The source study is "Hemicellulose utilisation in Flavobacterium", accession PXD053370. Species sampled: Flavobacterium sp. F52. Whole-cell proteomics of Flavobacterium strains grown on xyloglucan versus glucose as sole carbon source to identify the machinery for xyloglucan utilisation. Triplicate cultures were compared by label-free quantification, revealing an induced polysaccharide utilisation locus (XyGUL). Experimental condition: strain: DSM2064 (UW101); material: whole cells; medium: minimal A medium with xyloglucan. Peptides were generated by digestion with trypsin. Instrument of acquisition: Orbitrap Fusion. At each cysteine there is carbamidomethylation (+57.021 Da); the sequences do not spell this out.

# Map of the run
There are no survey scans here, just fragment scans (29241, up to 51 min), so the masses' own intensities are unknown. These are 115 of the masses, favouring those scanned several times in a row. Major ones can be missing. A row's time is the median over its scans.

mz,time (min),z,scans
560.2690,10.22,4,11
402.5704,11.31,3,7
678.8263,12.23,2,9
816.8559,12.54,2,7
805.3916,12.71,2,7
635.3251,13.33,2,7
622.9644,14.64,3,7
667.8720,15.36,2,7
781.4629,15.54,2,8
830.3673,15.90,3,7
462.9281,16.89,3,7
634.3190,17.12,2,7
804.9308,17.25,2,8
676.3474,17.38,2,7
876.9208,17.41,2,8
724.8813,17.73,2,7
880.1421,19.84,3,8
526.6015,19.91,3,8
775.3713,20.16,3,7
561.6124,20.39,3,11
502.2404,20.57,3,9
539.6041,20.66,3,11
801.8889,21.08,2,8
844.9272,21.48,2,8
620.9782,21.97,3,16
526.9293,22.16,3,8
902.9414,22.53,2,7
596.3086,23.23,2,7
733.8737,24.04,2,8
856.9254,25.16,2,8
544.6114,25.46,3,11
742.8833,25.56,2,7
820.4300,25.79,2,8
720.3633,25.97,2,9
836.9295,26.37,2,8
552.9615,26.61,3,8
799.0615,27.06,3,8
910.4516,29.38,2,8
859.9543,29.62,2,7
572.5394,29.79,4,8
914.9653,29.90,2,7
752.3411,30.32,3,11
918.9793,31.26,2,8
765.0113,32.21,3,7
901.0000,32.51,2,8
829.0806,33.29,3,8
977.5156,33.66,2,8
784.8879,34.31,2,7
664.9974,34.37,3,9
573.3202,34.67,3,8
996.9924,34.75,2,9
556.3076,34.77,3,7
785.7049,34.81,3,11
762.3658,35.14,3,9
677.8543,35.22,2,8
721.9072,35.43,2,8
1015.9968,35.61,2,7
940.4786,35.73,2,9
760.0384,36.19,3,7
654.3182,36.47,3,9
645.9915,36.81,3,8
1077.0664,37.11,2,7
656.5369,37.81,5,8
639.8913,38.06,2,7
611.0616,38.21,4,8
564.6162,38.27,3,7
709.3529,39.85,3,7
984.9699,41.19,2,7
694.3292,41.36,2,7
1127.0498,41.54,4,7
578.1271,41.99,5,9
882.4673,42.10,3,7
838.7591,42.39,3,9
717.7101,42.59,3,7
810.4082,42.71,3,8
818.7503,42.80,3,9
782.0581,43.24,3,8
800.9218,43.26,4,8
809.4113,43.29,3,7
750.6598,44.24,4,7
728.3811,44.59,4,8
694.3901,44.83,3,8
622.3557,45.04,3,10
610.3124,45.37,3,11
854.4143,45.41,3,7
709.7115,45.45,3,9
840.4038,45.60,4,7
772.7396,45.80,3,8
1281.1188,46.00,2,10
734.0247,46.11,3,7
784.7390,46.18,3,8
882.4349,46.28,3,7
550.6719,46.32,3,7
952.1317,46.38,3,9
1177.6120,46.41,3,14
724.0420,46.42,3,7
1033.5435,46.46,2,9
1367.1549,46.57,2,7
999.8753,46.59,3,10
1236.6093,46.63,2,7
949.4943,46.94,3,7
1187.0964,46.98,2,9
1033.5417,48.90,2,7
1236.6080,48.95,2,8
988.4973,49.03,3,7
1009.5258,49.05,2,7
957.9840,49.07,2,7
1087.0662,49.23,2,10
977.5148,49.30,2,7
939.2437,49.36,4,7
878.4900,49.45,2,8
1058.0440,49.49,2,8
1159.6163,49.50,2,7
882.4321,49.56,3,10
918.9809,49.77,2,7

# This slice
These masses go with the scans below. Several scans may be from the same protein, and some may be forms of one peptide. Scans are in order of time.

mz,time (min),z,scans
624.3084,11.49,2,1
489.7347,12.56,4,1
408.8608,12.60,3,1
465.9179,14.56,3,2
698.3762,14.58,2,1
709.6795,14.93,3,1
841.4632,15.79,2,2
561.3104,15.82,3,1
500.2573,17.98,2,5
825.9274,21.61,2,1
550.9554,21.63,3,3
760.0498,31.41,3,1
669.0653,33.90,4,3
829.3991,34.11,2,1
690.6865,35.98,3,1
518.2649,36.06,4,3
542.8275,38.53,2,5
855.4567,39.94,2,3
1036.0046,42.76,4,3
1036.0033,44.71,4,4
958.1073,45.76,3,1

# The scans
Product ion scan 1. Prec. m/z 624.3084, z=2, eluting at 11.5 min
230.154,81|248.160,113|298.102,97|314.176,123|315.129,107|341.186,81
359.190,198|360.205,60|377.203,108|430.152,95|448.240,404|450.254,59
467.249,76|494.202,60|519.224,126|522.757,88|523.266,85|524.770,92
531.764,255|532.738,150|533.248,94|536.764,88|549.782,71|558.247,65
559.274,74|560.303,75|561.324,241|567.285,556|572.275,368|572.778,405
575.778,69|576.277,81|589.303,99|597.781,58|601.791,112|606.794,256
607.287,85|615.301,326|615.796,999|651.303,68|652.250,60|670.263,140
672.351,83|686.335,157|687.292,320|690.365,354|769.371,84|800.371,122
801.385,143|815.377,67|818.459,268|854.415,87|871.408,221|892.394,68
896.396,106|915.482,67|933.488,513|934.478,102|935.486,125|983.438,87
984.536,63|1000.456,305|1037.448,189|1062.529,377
Marked peaks: 248.16 y2 | 377.20 y3 | 448.24 y4 | 561.32 y5 | 690.37 y6 | 818.46 y7 | 933.49 y8 | 467.25 y8(2+) | 1062.53 y9 | 531.76 y9(2+) | 567.29 y10(2+) | 315.13 b3 | 430.15 b4 | 558.25 b5 | 687.29 b6 | 800.37 b7 | 871.41 b8 | 1000.46 b9 | 359.19 y3-H2O | 672.35 y6-H2O | 915.48 y8-H2O | 522.76 y9-H2O(2+) | 298.10 b3-NH3 | 670.26 b6-NH3 | 983.44 b9-NH3 | 615.30 prec-H2O(2+) | 615.80 prec-NH3(2+)
Potential peptides: {"NAEDKELAETK": "near certain, 99%"}

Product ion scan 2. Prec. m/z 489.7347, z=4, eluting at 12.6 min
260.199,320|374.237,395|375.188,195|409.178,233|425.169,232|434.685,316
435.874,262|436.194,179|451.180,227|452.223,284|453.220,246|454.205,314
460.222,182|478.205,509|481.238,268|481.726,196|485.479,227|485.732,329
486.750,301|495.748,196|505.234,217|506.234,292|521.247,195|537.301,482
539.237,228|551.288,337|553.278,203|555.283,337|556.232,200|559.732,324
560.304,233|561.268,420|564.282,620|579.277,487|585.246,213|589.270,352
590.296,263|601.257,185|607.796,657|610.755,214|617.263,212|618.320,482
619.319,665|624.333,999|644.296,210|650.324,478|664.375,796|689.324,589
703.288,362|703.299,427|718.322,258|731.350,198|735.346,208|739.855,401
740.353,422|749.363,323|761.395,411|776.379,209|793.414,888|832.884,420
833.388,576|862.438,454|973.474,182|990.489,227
Marked peaks: 260.20 y2 | 374.24 y3 | 537.30 y4 | 624.33 y5 | 761.40 y6 | 862.44 y7 | 990.49 y8 | 495.75 y8(2+) | 564.28 y9(2+) | 607.80 y10(2+) | 689.32 y11(2+) | 739.86 y12(2+) | 832.88 y14(2+) | 579.28 b5 | 973.47 y8-NH3 | 486.75 y8-H2O(2+) | 555.28 y9-H2O(2+) | 731.35 y12-NH3(2+) | 460.22 b4-H2O | 561.27 b5-H2O | 539.24 b9-NH3(2+) | 589.27 b10-H2O(2+) | 485.48 prec-NH3(4+) | 451.18 int YGET | 454.21 int SHQT | 485.73 prec-NH3(4+)+i | 740.35 y12(2+)+i | 833.39 y14(2+)+i
Potential peptides: {"KYGETYSHQTHSYNIK": "near certain, 99%"}
From: AraC-type DNA-binding protein (SAMN02927916_0156, A0ABY0M7A3, Flavobacterium anhuiense)

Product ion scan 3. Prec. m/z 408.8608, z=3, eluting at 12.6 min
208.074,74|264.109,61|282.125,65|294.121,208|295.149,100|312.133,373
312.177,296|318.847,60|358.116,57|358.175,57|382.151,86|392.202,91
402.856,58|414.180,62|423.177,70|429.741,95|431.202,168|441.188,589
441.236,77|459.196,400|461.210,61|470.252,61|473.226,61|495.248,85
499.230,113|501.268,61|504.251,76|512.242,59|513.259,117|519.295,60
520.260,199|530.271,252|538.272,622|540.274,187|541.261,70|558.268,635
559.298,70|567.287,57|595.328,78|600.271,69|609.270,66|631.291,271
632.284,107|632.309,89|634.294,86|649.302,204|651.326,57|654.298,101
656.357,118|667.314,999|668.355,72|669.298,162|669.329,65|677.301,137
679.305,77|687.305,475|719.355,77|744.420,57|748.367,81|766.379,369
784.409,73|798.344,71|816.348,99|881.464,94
Marked peaks: 312.18 y2 | 538.27 y4 | 667.31 y5 | 766.38 y6 | 312.13 b3 | 459.20 b4 | 558.27 b5 | 687.31 b6 | 816.35 b7 | 295.15 y2-NH3 | 392.20 y3-NH3 | 520.26 y4-H2O | 649.30 y5-H2O | 748.37 y6-H2O | 294.12 b3-H2O | 441.19 b4-H2O | 669.30 b6-H2O | 798.34 b7-H2O | 431.20 a4 | 530.27 a5 | 402.86 prec-H2O(3+)
Potential peptides: {"SHSFVEEPHR": "near certain, 98%"}
From: AraC-type DNA-binding protein (SAMN02927916_0156, A0ABY0M7A3, Flavobacterium anhuiense)

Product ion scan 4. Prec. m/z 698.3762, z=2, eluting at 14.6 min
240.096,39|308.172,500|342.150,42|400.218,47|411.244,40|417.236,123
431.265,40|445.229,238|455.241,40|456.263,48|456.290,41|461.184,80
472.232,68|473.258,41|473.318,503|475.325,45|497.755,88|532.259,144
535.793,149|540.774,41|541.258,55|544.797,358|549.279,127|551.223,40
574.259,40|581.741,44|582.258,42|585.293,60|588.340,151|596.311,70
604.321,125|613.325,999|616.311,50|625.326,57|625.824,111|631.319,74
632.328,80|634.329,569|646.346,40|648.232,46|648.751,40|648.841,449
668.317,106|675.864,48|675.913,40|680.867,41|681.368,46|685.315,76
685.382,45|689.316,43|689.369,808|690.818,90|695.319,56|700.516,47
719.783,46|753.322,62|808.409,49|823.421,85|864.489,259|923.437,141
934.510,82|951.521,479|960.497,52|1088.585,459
Marked peaks: 473.32 y4 | 588.34 y5 | 864.49 y7 | 951.52 y8 | 1088.59 y9 | 544.80 y9(2+) | 613.33 y10(2+) | 648.84 y11(2+) | 308.17 b3 | 445.23 b4 | 532.26 b5 | 695.32 b6 | 808.41 b7 | 923.44 b8 | 625.33 b11(2+) | 456.29 y4-NH3 | 934.51 y8-NH3 | 535.79 y9-H2O(2+) | 604.32 y10-H2O(2+) | 616.31 b11-H2O(2+) | 417.24 a4 | 689.37 prec-H2O(2+)
Potential peptides: {"VAHHSYLDGLRK": "near certain, 99%"}

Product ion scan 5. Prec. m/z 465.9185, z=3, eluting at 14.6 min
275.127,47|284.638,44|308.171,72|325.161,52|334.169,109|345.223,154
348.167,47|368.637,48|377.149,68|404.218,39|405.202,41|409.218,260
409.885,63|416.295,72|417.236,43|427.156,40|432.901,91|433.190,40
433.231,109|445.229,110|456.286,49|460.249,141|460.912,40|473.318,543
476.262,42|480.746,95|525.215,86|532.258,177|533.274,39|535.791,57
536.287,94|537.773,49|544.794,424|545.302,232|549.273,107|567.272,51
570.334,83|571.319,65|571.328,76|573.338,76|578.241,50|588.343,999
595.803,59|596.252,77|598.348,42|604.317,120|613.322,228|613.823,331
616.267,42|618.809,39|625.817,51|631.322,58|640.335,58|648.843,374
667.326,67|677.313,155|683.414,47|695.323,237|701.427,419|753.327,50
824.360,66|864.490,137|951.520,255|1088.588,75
Same neutral mass as scan 4, at another charge and at about the same time. Recurring here: scan 4's y4, y5, y7, y8, y9, y9(2+), y10(2+) and y11(2+).
Marked peaks: 416.30 y3 | 473.32 y4 | 588.34 y5 | 701.43 y6 | 864.49 y7 | 951.52 y8 | 476.26 y8(2+) | 1088.59 y9 | 544.79 y9(2+) | 613.32 y10(2+) | 409.22 y10(3+) | 648.84 y11(2+) | 308.17 b3 | 445.23 b4 | 532.26 b5 | 695.32 b6 | 348.17 b6(2+) | 456.29 y4-NH3 | 570.33 y5-H2O | 571.32 y5-NH3 | 683.41 y6-H2O | 535.79 y9-H2O(2+) | 536.29 y9-NH3(2+) | 604.32 y10-H2O(2+) | 640.34 y11-NH3(2+) | 677.31 b6-H2O | 417.24 a4 | 667.33 a6 | 460.25 prec-NH3(3+) | 433.19 int AHHS | 525.22 int HHSY | 613.82 y10(2+)+i
Potential peptides: {"VAHHSYLDGLRK": "near certain, 99%"}

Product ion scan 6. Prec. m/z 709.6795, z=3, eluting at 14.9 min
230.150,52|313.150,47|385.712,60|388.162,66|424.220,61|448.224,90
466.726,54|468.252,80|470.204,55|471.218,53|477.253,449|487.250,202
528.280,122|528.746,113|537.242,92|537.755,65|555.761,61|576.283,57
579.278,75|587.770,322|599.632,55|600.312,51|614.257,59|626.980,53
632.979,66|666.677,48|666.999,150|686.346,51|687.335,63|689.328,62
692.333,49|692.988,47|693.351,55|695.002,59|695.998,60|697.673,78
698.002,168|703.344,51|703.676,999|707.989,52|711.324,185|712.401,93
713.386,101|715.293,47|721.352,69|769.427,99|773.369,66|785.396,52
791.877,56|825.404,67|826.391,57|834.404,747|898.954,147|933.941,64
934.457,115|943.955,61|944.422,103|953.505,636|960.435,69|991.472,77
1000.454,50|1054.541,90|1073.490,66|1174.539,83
Marked peaks: 487.25 y4 | 712.40 y6 | 769.43 y7 | 953.51 y9 | 477.25 y9(2+) | 1054.54 y10 | 721.35 y13(2+) | 834.40 y15(2+) | 686.35 b6 | 773.37 b7 | 1073.49 b9 | 537.24 b9(2+) | 1174.54 b10 | 587.77 b10(2+) | 933.94 b17(2+) | 468.25 y9-H2O(2+) | 576.28 y11-NH3(2+) | 825.40 y15-H2O(2+) | 471.22 b8-H2O(2+) | 528.75 b9-NH3(2+) | 703.68 prec-H2O(3+) | 230.15 int TK | 313.15 int NTP | 388.16 int SWN | 614.26 int PESWN
Potential peptides: {"ETTKPESWNTPSGPKPENK": "near certain, 99%"}

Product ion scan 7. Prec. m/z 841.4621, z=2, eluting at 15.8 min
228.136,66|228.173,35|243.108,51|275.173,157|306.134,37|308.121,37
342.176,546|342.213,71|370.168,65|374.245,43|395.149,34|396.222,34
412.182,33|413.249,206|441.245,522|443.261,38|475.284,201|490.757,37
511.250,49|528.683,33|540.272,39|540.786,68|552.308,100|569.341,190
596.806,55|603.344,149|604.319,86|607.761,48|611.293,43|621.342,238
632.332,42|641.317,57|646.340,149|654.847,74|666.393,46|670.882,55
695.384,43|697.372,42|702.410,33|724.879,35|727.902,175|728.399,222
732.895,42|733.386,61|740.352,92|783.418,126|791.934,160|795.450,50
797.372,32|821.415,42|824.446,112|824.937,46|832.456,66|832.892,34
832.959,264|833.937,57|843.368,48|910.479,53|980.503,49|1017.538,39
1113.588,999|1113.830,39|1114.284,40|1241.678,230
Marked peaks: 275.17 y3 | 374.25 y4 | 475.28 y5 | 603.34 y6 | 702.41 y7 | 1113.59 y11 | 1241.68 y12 | 621.34 y12(2+) | 670.88 y13(2+) | 727.90 y14(2+) | 791.93 y15(2+) | 228.14 b2 | 342.18 b3 | 441.25 b4 | 569.34 b5 | 666.39 b6 | 795.45 b7 | 980.50 b9 | 490.76 b9(2+) | 604.32 b11(2+) | 654.85 b12(2+) | 732.90 b14(2+) | 783.42 y15-NH3(2+) | 552.31 b5-NH3 | 646.34 b12-NH3(2+) | 695.38 b13-H2O(2+) | 413.25 a4 | 832.46 prec-H2O(2+) | 832.96 prec-NH3(2+) | 228.17 int VK | 243.11 int QN | 342.21 int NVK | 412.18 int PENA | 511.25 int PENAV | 728.40 y14(2+)+i
Potential peptides: {"VQNVKPENAVQTVGAK": "near certain, 99%"}

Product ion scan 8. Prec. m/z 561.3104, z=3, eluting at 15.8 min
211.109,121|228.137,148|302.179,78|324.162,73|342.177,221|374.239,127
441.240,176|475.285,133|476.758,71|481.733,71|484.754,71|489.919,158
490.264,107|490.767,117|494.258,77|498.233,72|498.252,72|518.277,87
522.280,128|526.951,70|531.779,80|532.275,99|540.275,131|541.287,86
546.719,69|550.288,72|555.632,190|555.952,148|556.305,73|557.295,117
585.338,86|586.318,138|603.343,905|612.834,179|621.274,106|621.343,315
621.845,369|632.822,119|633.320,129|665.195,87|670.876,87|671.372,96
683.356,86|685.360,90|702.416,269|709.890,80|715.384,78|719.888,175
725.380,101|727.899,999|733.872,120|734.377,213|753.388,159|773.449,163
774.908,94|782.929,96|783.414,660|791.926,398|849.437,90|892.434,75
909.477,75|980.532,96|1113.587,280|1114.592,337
Same neutral mass as scan 7, in a different charge state and at about the same time. Recurring here: scan 7's y5, y6, y7, y11, y12(2+), y13(2+), y14(2+) and y15(2+).
Marked peaks: 374.24 y4 | 475.29 y5 | 603.34 y6 | 302.18 y6(2+) | 702.42 y7 | 773.45 y8 | 1113.59 y11 | 557.30 y11(2+) | 621.34 y12(2+) | 670.88 y13(2+) | 727.90 y14(2+) | 791.93 y15(2+) | 228.14 b2 | 342.18 b3 | 441.24 b4 | 909.48 b8 | 490.77 b9(2+) | 585.34 y6-H2O | 586.32 y6-NH3 | 612.83 y12-NH3(2+) | 782.93 y15-H2O(2+) | 783.41 y15-NH3(2+) | 211.11 b2-NH3 | 324.16 b3-H2O | 531.78 b10-NH3(2+) | 555.63 prec-NH3(3+) | 621.85 y12(2+)+i | 671.37 y13(2+)+i | 1114.59 y11+i
Potential peptides: {"VQNVKPENAVQTVGAK": "near certain, 99%"}

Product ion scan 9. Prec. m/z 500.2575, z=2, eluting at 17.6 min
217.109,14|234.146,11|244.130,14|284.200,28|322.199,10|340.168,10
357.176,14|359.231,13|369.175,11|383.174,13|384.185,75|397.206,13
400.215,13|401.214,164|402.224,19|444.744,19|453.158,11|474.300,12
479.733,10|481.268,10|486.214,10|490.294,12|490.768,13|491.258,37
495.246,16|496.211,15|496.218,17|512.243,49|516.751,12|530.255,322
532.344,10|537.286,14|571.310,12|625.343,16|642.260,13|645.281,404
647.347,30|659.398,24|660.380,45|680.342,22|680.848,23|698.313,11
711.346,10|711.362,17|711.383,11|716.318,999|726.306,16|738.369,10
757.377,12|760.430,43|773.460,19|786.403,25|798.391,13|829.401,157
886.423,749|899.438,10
Marked peaks: 401.21 y3 | 530.26 y4 | 645.28 y5 | 716.32 y6 | 829.40 y7 | 886.42 y8 | 384.19 y3-NH3 | 512.24 y4-H2O | 698.31 y6-H2O | 357.18 int GIAD
Potential peptides: {"IGIADEPER": "near certain, 99%"}

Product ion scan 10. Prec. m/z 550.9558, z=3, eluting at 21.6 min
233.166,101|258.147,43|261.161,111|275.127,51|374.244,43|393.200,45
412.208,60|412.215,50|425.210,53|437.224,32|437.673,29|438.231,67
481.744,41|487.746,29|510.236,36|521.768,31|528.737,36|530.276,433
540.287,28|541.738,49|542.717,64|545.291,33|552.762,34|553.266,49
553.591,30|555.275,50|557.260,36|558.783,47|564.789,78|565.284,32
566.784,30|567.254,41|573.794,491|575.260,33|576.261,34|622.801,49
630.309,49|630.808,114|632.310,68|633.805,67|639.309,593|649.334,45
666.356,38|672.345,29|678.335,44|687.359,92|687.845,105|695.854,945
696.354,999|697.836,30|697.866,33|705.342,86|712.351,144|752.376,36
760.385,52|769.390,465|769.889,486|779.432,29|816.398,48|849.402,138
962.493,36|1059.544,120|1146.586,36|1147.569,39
Marked peaks: 438.23 y3 | 712.35 y5 | 849.40 y6 | 425.21 y6(2+) | 962.49 y7 | 481.74 y7(2+) | 1059.54 y8 | 530.28 y8(2+) | 1146.59 y9 | 573.79 y9(2+) | 639.31 y10(2+) | 695.85 y11(2+) | 769.39 y12(2+) | 261.16 b2 | 374.24 b3 | 258.15 y2-NH3 | 521.77 y8-NH3(2+) | 564.79 y9-H2O(2+) | 565.28 y9-NH3(2+) | 630.31 y10-H2O(2+) | 630.81 y10-NH3(2+) | 760.39 y12-H2O(2+) | 233.17 a2 | 545.29 prec-NH3(3+) | 275.13 int HH | 696.35 y11(2+)+i | 769.89 y12(2+)+i
Potential peptides: {"IFLMSPLHHHYQK": "near certain, 99%"}
From: Phospho-N-acetylmuramoyl-pentapeptide-transferase (mraY, A0A444W1G8, Flavobacterium anhuiense)

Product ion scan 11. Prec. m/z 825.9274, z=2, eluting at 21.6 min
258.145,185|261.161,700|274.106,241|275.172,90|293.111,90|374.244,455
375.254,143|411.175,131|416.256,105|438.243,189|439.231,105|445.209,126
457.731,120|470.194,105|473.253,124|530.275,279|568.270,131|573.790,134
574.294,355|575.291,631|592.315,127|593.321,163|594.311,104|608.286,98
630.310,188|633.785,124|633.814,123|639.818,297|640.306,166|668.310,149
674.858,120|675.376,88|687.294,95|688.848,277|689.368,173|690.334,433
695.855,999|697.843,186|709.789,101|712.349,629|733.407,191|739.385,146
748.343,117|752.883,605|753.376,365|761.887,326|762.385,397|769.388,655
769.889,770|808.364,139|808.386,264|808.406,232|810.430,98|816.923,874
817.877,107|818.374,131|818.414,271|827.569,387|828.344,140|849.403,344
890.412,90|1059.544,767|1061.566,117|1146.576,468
Same neutral mass as scan 10, at another charge and at about the same time. The peaks in common include scan 10's y5, y6, y8, y8(2+), y9, y9(2+), y11(2+) and y12(2+).
Marked peaks: 275.17 y2 | 575.29 y4 | 712.35 y5 | 849.40 y6 | 1059.54 y8 | 530.28 y8(2+) | 1146.58 y9 | 573.79 y9(2+) | 695.86 y11(2+) | 769.39 y12(2+) | 261.16 b2 | 374.24 b3 | 592.32 b5 | 689.37 b6 | 688.85 b11(2+) | 752.88 b12(2+) | 258.15 y2-NH3 | 630.31 y10-H2O(2+) | 816.92 prec-H2O(2+) | 769.89 y12(2+)+i
Potential peptides: {"IFLMSPLHHHYQK": "near certain, 99%"}
From: Phospho-N-acetylmuramoyl-pentapeptide-transferase (mraY, A0A444W1G8, Flavobacterium anhuiense)

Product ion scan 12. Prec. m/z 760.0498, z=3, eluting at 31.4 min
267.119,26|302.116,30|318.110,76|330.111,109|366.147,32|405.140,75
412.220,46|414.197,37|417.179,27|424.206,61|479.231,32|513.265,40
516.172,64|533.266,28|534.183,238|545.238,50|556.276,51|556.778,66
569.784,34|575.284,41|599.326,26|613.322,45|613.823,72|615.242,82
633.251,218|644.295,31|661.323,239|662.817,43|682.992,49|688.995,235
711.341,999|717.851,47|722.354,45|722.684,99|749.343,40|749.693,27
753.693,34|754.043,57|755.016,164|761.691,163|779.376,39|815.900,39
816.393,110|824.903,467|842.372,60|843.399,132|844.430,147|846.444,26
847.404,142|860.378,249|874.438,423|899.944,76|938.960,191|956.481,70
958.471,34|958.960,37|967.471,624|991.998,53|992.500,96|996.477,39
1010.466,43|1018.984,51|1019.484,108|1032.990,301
Marked peaks: 844.43 y8 | 1018.98 y17(2+) | 722.35 y18(3+) | 996.48 b8 | 717.85 b11(2+) | 1010.47 y17-NH3(2+) | 843.40 b14-H2O(2+) | 754.04 prec-H2O(3+) | 722.68 y18(3+)+i | 1019.48 y17(2+)+i
Potential peptides: {"LKDNNYTFYFKPGDVVTEK": "toss-up, 60%"}
Probably co-isolated: DTMGEVQVPADKYWGAQTER (3+, m/z 761.02): 533.27 y4 | 534.18 b5 | 633.25 b6 | 661.32 y6 | 847.40 y7 | 860.38 b8

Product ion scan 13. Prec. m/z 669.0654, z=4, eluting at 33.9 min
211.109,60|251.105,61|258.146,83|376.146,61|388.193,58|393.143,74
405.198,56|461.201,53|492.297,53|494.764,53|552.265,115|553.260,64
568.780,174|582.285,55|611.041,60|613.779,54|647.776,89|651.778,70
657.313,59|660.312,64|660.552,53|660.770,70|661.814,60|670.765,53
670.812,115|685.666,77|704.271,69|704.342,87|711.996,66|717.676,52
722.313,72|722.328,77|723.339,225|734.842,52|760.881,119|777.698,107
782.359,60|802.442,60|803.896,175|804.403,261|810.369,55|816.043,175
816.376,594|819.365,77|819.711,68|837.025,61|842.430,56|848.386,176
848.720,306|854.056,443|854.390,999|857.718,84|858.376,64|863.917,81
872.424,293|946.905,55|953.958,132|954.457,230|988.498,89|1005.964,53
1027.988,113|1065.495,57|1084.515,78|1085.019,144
Marked peaks: 405.20 y3 | 552.27 y4 | 803.90 y13(2+) | 872.42 y14(2+) | 953.96 y15(2+) | 1084.52 y17(2+) | 723.34 y17(3+) | 777.70 y18(3+) | 816.04 y19(3+) | 854.06 y20(3+) | 258.15 y2-H2O | 863.92 y14-NH3(2+) | 211.11 b2-NH3 | 393.14 int NDY | 804.40 y13(2+)+i | 854.39 y20(3+)+i | 954.46 y15(2+)+i | 1085.02 y17(2+)+i
Potential peptides: {"INDYNFYHSIQNRPEMVFEEK": "very likely, 90%"}
From: AraC-type DNA-binding protein (SAMN02927916_0156, A0ABY0M7A3, Flavobacterium anhuiense)

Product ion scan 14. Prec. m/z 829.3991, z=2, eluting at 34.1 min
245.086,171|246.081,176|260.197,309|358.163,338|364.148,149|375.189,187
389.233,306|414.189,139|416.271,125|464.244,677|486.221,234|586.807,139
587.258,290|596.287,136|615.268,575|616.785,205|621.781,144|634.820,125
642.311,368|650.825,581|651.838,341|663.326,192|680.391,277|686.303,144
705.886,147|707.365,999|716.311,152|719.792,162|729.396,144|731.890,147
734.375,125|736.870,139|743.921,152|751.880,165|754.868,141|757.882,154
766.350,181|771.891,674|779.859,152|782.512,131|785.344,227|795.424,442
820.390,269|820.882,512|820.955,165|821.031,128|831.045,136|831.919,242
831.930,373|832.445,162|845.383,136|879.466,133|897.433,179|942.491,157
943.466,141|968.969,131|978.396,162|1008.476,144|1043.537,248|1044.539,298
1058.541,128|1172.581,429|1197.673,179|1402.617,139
Marked peaks: 260.20 y2 | 389.23 y3 | 680.39 y5 | 795.42 y6 | 942.49 y7 | 1043.54 y8 | 1172.58 y9 | 650.83 y10(2+) | 707.37 y11(2+) | 771.89 y12(2+) | 358.16 b3 | 486.22 b4 | 615.27 b5 | 716.31 b6 | 978.40 b8 | 642.31 y10-NH3(2+) | 845.38 b7-H2O | 820.39 prec-H2O(2+) | 820.88 prec-NH3(2+) | 364.15 int TFD | 1044.54 y8+i
Potential peptides: {"DELQETFDKYELK": "near certain, 99%"}

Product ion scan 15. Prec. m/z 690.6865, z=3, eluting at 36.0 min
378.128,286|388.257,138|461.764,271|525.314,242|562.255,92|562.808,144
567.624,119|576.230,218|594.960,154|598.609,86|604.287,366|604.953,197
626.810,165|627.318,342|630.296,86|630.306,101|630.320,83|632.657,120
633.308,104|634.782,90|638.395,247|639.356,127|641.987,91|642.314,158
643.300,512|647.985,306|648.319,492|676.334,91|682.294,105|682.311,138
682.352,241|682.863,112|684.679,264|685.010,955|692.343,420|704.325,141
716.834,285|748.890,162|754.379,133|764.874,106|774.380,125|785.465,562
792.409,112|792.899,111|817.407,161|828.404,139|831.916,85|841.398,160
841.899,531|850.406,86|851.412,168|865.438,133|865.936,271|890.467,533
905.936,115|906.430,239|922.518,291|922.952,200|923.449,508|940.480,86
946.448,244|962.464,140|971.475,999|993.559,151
Marked peaks: 388.26 y3 | 525.31 y4 | 638.40 y5 | 785.47 y6 | 922.52 y7 | 461.76 y7(2+) | 993.56 y8 | 562.81 y9(2+) | 627.32 y10(2+) | 865.44 y14(2+) | 922.95 y15(2+) | 971.48 y16(2+) | 647.99 y16(3+) | 704.33 b6 | 817.41 b7 | 946.45 b8 | 643.30 b11(2+) | 716.83 b12(2+) | 841.90 b14(2+) | 905.94 b15(2+) | 962.46 b16(2+) | 634.78 b11-NH3(2+) | 684.68 prec-H2O(3+) | 685.01 prec-NH3(3+) | 576.23 int PDFSE | 648.32 y16(3+)+i | 865.94 y14(2+)+i
Potential peptides: {"KPDFSEIEMAHFIHQIK": "near certain, 99%"}

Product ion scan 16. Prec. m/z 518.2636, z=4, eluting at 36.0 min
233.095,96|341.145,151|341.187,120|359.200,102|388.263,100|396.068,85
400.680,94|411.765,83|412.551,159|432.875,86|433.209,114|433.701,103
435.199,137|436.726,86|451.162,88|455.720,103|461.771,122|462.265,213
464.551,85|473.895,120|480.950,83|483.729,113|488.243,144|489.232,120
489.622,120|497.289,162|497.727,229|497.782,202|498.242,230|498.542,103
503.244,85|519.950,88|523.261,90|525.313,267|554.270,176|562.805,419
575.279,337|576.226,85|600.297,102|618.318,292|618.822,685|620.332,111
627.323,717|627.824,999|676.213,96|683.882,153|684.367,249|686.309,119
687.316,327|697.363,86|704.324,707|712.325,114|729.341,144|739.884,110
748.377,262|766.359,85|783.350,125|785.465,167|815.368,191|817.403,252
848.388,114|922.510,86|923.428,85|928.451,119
The same neutral mass as scan 15, in a different charge state and at about the same time. Recurring here: that scan's b7, y3, y4, y6, y7, y7(2+), y9(2+) and y10(2+).
Marked peaks: 388.26 y3 | 525.31 y4 | 785.47 y6 | 922.51 y7 | 461.77 y7(2+) | 497.29 y8(2+) | 562.81 y9(2+) | 627.32 y10(2+) | 683.88 y11(2+) | 748.38 y12(2+) | 341.19 b3 | 488.24 b4 | 575.28 b5 | 704.32 b6 | 817.40 b7 | 618.32 y10-H2O(2+) | 618.82 y10-NH3(2+) | 739.88 y12-NH3(2+) | 686.31 b6-H2O | 928.45 b8-H2O | 576.23 int PDFSE | 627.82 y10(2+)+i
Potential peptides: {"KPDFSEIEMAHFIHQIK": "near certain, 99%"}

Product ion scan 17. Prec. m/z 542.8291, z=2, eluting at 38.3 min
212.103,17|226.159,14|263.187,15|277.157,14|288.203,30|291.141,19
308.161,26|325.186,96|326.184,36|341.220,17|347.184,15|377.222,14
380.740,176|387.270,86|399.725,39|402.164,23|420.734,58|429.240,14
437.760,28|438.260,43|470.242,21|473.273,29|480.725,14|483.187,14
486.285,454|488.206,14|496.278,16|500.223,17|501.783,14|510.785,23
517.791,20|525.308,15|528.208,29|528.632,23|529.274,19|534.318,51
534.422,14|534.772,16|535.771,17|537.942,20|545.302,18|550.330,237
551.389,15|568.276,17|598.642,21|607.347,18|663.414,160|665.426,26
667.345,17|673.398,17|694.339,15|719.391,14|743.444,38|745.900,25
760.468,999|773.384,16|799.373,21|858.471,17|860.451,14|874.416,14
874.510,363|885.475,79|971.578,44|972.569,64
Marked peaks: 288.20 y2 | 387.27 y3 | 550.33 y4 | 663.41 y5 | 760.47 y6 | 380.74 y6(2+) | 874.51 y7 | 437.76 y7(2+) | 971.58 y8 | 486.29 y8(2+) | 325.19 b3 | 743.44 y6-NH3 | 429.24 y7-NH3(2+) | 308.16 b3-NH3 | 534.32 prec-NH3(2+) | 212.10 int PN | 473.27 int PLYV
Potential peptides: {"LPNPLYVIR": "near certain, 99%"}

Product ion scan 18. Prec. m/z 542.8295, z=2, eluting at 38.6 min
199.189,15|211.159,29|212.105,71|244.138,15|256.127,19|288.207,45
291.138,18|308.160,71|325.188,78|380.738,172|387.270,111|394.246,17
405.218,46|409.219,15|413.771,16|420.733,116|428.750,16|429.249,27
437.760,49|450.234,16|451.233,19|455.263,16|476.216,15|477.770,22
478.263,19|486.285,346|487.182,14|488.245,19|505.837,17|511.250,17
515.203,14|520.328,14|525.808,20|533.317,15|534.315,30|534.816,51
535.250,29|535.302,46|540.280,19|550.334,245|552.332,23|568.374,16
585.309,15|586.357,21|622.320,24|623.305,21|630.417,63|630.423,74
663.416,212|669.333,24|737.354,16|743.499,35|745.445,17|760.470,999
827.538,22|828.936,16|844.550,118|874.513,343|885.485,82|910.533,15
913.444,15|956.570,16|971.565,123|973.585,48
The same precursor as scan 17 and at about the same time. Recurring here: that scan's y4, y5, y6, y6(2+), y7, y7(2+), y8 and y8(2+).
Marked peaks: 387.27 y3 | 550.33 y4 | 663.42 y5 | 760.47 y6 | 380.74 y6(2+) | 874.51 y7 | 437.76 y7(2+) | 971.57 y8 | 486.29 y8(2+) | 325.19 b3 | 910.53 b8 | 429.25 y7-NH3(2+) | 477.77 y8-NH3(2+) | 308.16 b3-NH3 | 534.32 prec-NH3(2+) | 586.36 int PLYVI
Potential peptides: {"LPNPLYVIR": "near certain, 99%"}

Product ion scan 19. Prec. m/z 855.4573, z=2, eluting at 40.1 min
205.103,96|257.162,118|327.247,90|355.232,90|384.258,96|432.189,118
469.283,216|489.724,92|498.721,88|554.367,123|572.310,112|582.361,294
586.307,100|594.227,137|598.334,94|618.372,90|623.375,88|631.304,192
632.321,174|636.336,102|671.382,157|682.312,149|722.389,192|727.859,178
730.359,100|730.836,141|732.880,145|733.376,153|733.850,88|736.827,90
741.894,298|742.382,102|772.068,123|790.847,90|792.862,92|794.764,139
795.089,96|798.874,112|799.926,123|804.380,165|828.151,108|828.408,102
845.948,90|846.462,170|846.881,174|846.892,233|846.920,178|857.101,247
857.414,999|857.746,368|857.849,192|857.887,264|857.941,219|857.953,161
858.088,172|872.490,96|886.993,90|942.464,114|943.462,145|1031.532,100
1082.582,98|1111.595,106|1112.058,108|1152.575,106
Marked peaks: 942.46 y8 | 355.23 b4 | 469.28 b5 | 582.36 b6 | 554.37 a6 | 846.46 prec-H2O(2+)
Potential peptides: {"IGALNLSVNGNFSYIK": "very likely, 90%"}

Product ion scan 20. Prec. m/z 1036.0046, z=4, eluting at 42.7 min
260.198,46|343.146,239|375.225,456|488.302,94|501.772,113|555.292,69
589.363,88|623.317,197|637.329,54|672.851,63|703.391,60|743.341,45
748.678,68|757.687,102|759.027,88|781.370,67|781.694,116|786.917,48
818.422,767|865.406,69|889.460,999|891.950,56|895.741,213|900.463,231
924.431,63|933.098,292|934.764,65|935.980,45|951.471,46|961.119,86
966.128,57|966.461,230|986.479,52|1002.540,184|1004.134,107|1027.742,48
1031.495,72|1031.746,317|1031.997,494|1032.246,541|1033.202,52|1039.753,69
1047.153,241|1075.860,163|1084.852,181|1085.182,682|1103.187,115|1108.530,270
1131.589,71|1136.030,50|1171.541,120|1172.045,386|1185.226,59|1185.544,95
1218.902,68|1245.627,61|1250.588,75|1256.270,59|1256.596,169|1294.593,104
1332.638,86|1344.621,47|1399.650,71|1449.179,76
Marked peaks: 260.20 y2 | 375.23 y3 | 488.30 y4 | 589.36 y5 | 703.39 y6 | 818.42 y7 | 889.46 y8 | 1002.54 y9 | 501.77 y9(2+) | 1131.59 y10 | 1245.63 y11 | 623.32 y11(2+) | 672.85 y12(2+) | 900.46 y16(2+) | 935.98 y17(2+) | 637.33 b11(2+) | 1136.03 b18(2+) | 757.69 b18(3+) | 1171.54 b19(2+) | 781.37 b19(3+) | 933.10 b23(3+) | 966.13 b24(3+) | 1004.13 b25(3+) | 1047.15 b26(3+) | 1084.85 b27(3+) | 1108.53 b28(3+) | 1256.27 b32(3+) | 1294.59 b33(3+) | 891.95 y16-NH3(2+) | 1031.50 prec-H2O(4+) | 1031.75 prec-NH3(4+) | 555.29 int PMNIV | 1032.00 prec-NH3(4+)+i | 1032.25 prec-NH3(4+)+2i | 1256.60 b32(3+)+i
Potential peptides: {"TLRPYDDKGNLEYYQNNWAPMNIVNELAN(deam)NTLDIK": "likely, 70%", "TLRPYDDKGNLEYYQNNWAPMNIVNELANN(deam)TLDIK": "long shot, 15%"}
Positional isomers that this scan does not fully resolve.

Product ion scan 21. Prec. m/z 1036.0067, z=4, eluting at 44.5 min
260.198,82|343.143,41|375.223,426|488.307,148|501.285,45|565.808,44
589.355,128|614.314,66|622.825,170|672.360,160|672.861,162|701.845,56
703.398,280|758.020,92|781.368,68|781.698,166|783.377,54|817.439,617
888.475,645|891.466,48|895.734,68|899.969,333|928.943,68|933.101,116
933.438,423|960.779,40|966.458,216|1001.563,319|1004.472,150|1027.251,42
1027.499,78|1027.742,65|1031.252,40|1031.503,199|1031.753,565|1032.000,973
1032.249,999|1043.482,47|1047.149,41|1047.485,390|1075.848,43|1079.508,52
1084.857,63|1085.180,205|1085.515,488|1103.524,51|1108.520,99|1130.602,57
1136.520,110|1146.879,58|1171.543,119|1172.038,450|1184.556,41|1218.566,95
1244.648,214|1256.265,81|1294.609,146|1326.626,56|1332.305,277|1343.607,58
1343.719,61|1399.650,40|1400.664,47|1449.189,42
Marked peaks: 260.20 y2 | 375.22 y3 | 488.31 y4 | 589.36 y5 | 703.40 y6 | 817.44 y7 | 888.48 y8 | 1001.56 y9 | 501.29 y9(2+) | 1130.60 y10 | 565.81 y10(2+) | 1244.65 y11 | 622.83 y11(2+) | 1343.72 y12 | 672.36 y12(2+) | 899.97 y16(2+) | 701.85 b12(2+) | 783.38 b13(2+) | 928.94 b15(2+) | 1043.48 b17(2+) | 1136.52 b18(2+) | 758.02 b18(3+) | 1172.04 b19(2+) | 781.70 b19(3+) | 895.73 b22(3+) | 1399.65 b23(2+) | 933.44 b23(3+) | 1449.19 b24(2+) | 966.46 b24(3+) | 1004.47 b25(3+) | 1047.49 b26(3+) | 1085.18 b27(3+) | 1146.88 b29(3+) | 1218.57 b31(3+) | 1256.27 b32(3+) | 1294.61 b33(3+) | 1332.31 b34(3+) | 614.31 y11-NH3(2+) | 891.47 y16-NH3(2+) | 1031.50 prec-H2O(4+) | 1031.75 prec-NH3(4+) | 343.14 int PMN | 672.86 y12(2+)+i | 1032.00 prec-NH3(4+)+i | 1032.25 prec-NH3(4+)+2i | 1085.52 b27(3+)+i
Potential peptides: {"TLRPYDDKGNLEYYQNN(deam)WAPMNIVNELANNTLDIK": "toss-up, 50%", "TLRPYDDKGNLEYYQN(deam)NWAPMNIVNELANNTLDIK": "toss-up, 45%"}
Positional isomers that this scan does not fully resolve.

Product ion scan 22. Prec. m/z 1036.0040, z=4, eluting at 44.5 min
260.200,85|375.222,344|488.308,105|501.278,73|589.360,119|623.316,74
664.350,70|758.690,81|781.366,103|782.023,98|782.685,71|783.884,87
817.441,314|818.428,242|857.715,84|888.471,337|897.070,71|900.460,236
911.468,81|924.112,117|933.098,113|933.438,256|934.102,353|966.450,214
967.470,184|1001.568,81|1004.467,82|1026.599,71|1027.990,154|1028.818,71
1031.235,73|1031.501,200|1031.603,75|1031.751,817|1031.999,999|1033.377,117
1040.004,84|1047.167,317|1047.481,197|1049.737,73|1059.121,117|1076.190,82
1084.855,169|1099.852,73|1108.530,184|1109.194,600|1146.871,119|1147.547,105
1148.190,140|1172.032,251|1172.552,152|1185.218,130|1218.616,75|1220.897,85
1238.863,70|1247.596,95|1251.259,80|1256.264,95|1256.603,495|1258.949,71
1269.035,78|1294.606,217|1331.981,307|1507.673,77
Marked peaks: 260.20 y2 | 375.22 y3 | 488.31 y4 | 589.36 y5 | 817.44 y7 | 888.47 y8 | 1001.57 y9 | 501.28 y9(2+) | 783.88 b13(2+) | 1172.03 b19(2+) | 857.72 b21(3+) | 933.44 b23(3+) | 966.45 b24(3+) | 1004.47 b25(3+) | 1047.48 b26(3+) | 1146.87 b29(3+) | 1256.26 b32(3+) | 1294.61 b33(3+) | 1256.60 b11-H2O | 1031.50 prec-H2O(4+) | 1031.75 prec-NH3(4+) | 1032.00 prec-NH3(4+)+i
Potential peptides: {"TLRPYDDKGN(deam)LEYYQNNWAPMNIVNELANNTLDIK": "long shot, 25%", "TLRPYDDKGNLEYYQN(deam)NWAPMNIVNELANNTLDIK": "long shot, 10%", "TLRPYDDKGNLEYYQNN(deam)WAPMNIVNELANNTLDIK": "long shot, 5%", "TLRPYDDKGNLEYYQNNWAPMNIVN(deam)ELANNTLDIK": "long shot, 5%"}
Positional isomers that this scan does not fully resolve.

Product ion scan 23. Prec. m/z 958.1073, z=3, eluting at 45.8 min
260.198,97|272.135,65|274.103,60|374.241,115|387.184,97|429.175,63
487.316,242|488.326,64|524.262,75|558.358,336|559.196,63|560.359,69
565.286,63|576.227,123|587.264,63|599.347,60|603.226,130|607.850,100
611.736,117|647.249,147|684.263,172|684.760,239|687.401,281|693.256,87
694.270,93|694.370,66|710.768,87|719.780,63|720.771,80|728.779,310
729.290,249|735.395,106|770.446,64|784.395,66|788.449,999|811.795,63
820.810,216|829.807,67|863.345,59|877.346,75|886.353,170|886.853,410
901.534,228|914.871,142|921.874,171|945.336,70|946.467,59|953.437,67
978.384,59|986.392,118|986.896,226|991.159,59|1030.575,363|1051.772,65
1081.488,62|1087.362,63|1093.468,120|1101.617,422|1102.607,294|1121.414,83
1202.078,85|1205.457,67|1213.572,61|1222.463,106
Marked peaks: 260.20 y2 | 374.24 y3 | 487.32 y4 | 558.36 y5 | 687.40 y6 | 788.45 y7 | 901.53 y8 | 1030.58 y9 | 1101.62 y10 | 607.85 y11(2+) | 1213.57 y22(2+) | 576.23 b6 | 1121.41 b11 | 1222.46 b12 | 770.45 y7-H2O | 599.35 y11-NH3(2+) | 735.40 y14-H2O(2+) | 429.18 b5-H2O | 559.20 b6-NH3 | 274.10 int SEG | 387.18 int ASDI
Potential peptides: {"SGQSSEGNNMETYASDIAELTEALNLK": "near certain, 99%"}

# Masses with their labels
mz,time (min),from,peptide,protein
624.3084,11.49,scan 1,NAEDKELAETK,-
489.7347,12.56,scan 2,KYGETYSHQTHSYNIK,AraC-type DNA-binding protein (A0ABY0M7A3)
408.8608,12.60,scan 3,SHSFVEEPHR,AraC-type DNA-binding protein (A0ABY0M7A3)
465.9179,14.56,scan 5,VAHHSYLDGLRK,-
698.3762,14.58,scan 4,VAHHSYLDGLRK,-
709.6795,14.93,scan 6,ETTKPESWNTPSGPKPENK,-
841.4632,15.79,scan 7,VQNVKPENAVQTVGAK,-
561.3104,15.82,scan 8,VQNVKPENAVQTVGAK,-
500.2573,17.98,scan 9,IGIADEPER,-
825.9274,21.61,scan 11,IFLMSPLHHHYQK,mraY
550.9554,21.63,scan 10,IFLMSPLHHHYQK,mraY
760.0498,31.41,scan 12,LKDNNYTFYFKPGDVVTEK (uncertain),-
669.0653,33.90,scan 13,INDYNFYHSIQNRPEMVFEEK,AraC-type DNA-binding protein (A0ABY0M7A3)
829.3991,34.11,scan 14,DELQETFDKYELK,-
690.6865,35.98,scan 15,KPDFSEIEMAHFIHQIK,-
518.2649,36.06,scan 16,KPDFSEIEMAHFIHQIK,-
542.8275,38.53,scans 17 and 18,LPNPLYVIR,-
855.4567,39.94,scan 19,IGALNLSVNGNFSYIK,-
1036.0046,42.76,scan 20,TLRPYDDKGNLEYYQNNWAPMNIVNELAN(deam)NTLDIK (site uncertain),-
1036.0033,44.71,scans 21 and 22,TLRPYDDKGNLEYYQNN(deam)WAPMNIVNELANNTLDIK (site uncertain),-
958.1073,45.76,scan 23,SGQSSEGNNMETYASDIAELTEALNLK,-

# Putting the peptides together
- Scans 2, 3 and 13: 3 peptides of AraC-type DNA-binding protein (SAMN02927916_0156, A0ABY0M7A3, Flavobacterium anhuiense). These scans cover residues 32-41, 109-129 and 170-185 of its 287 residues.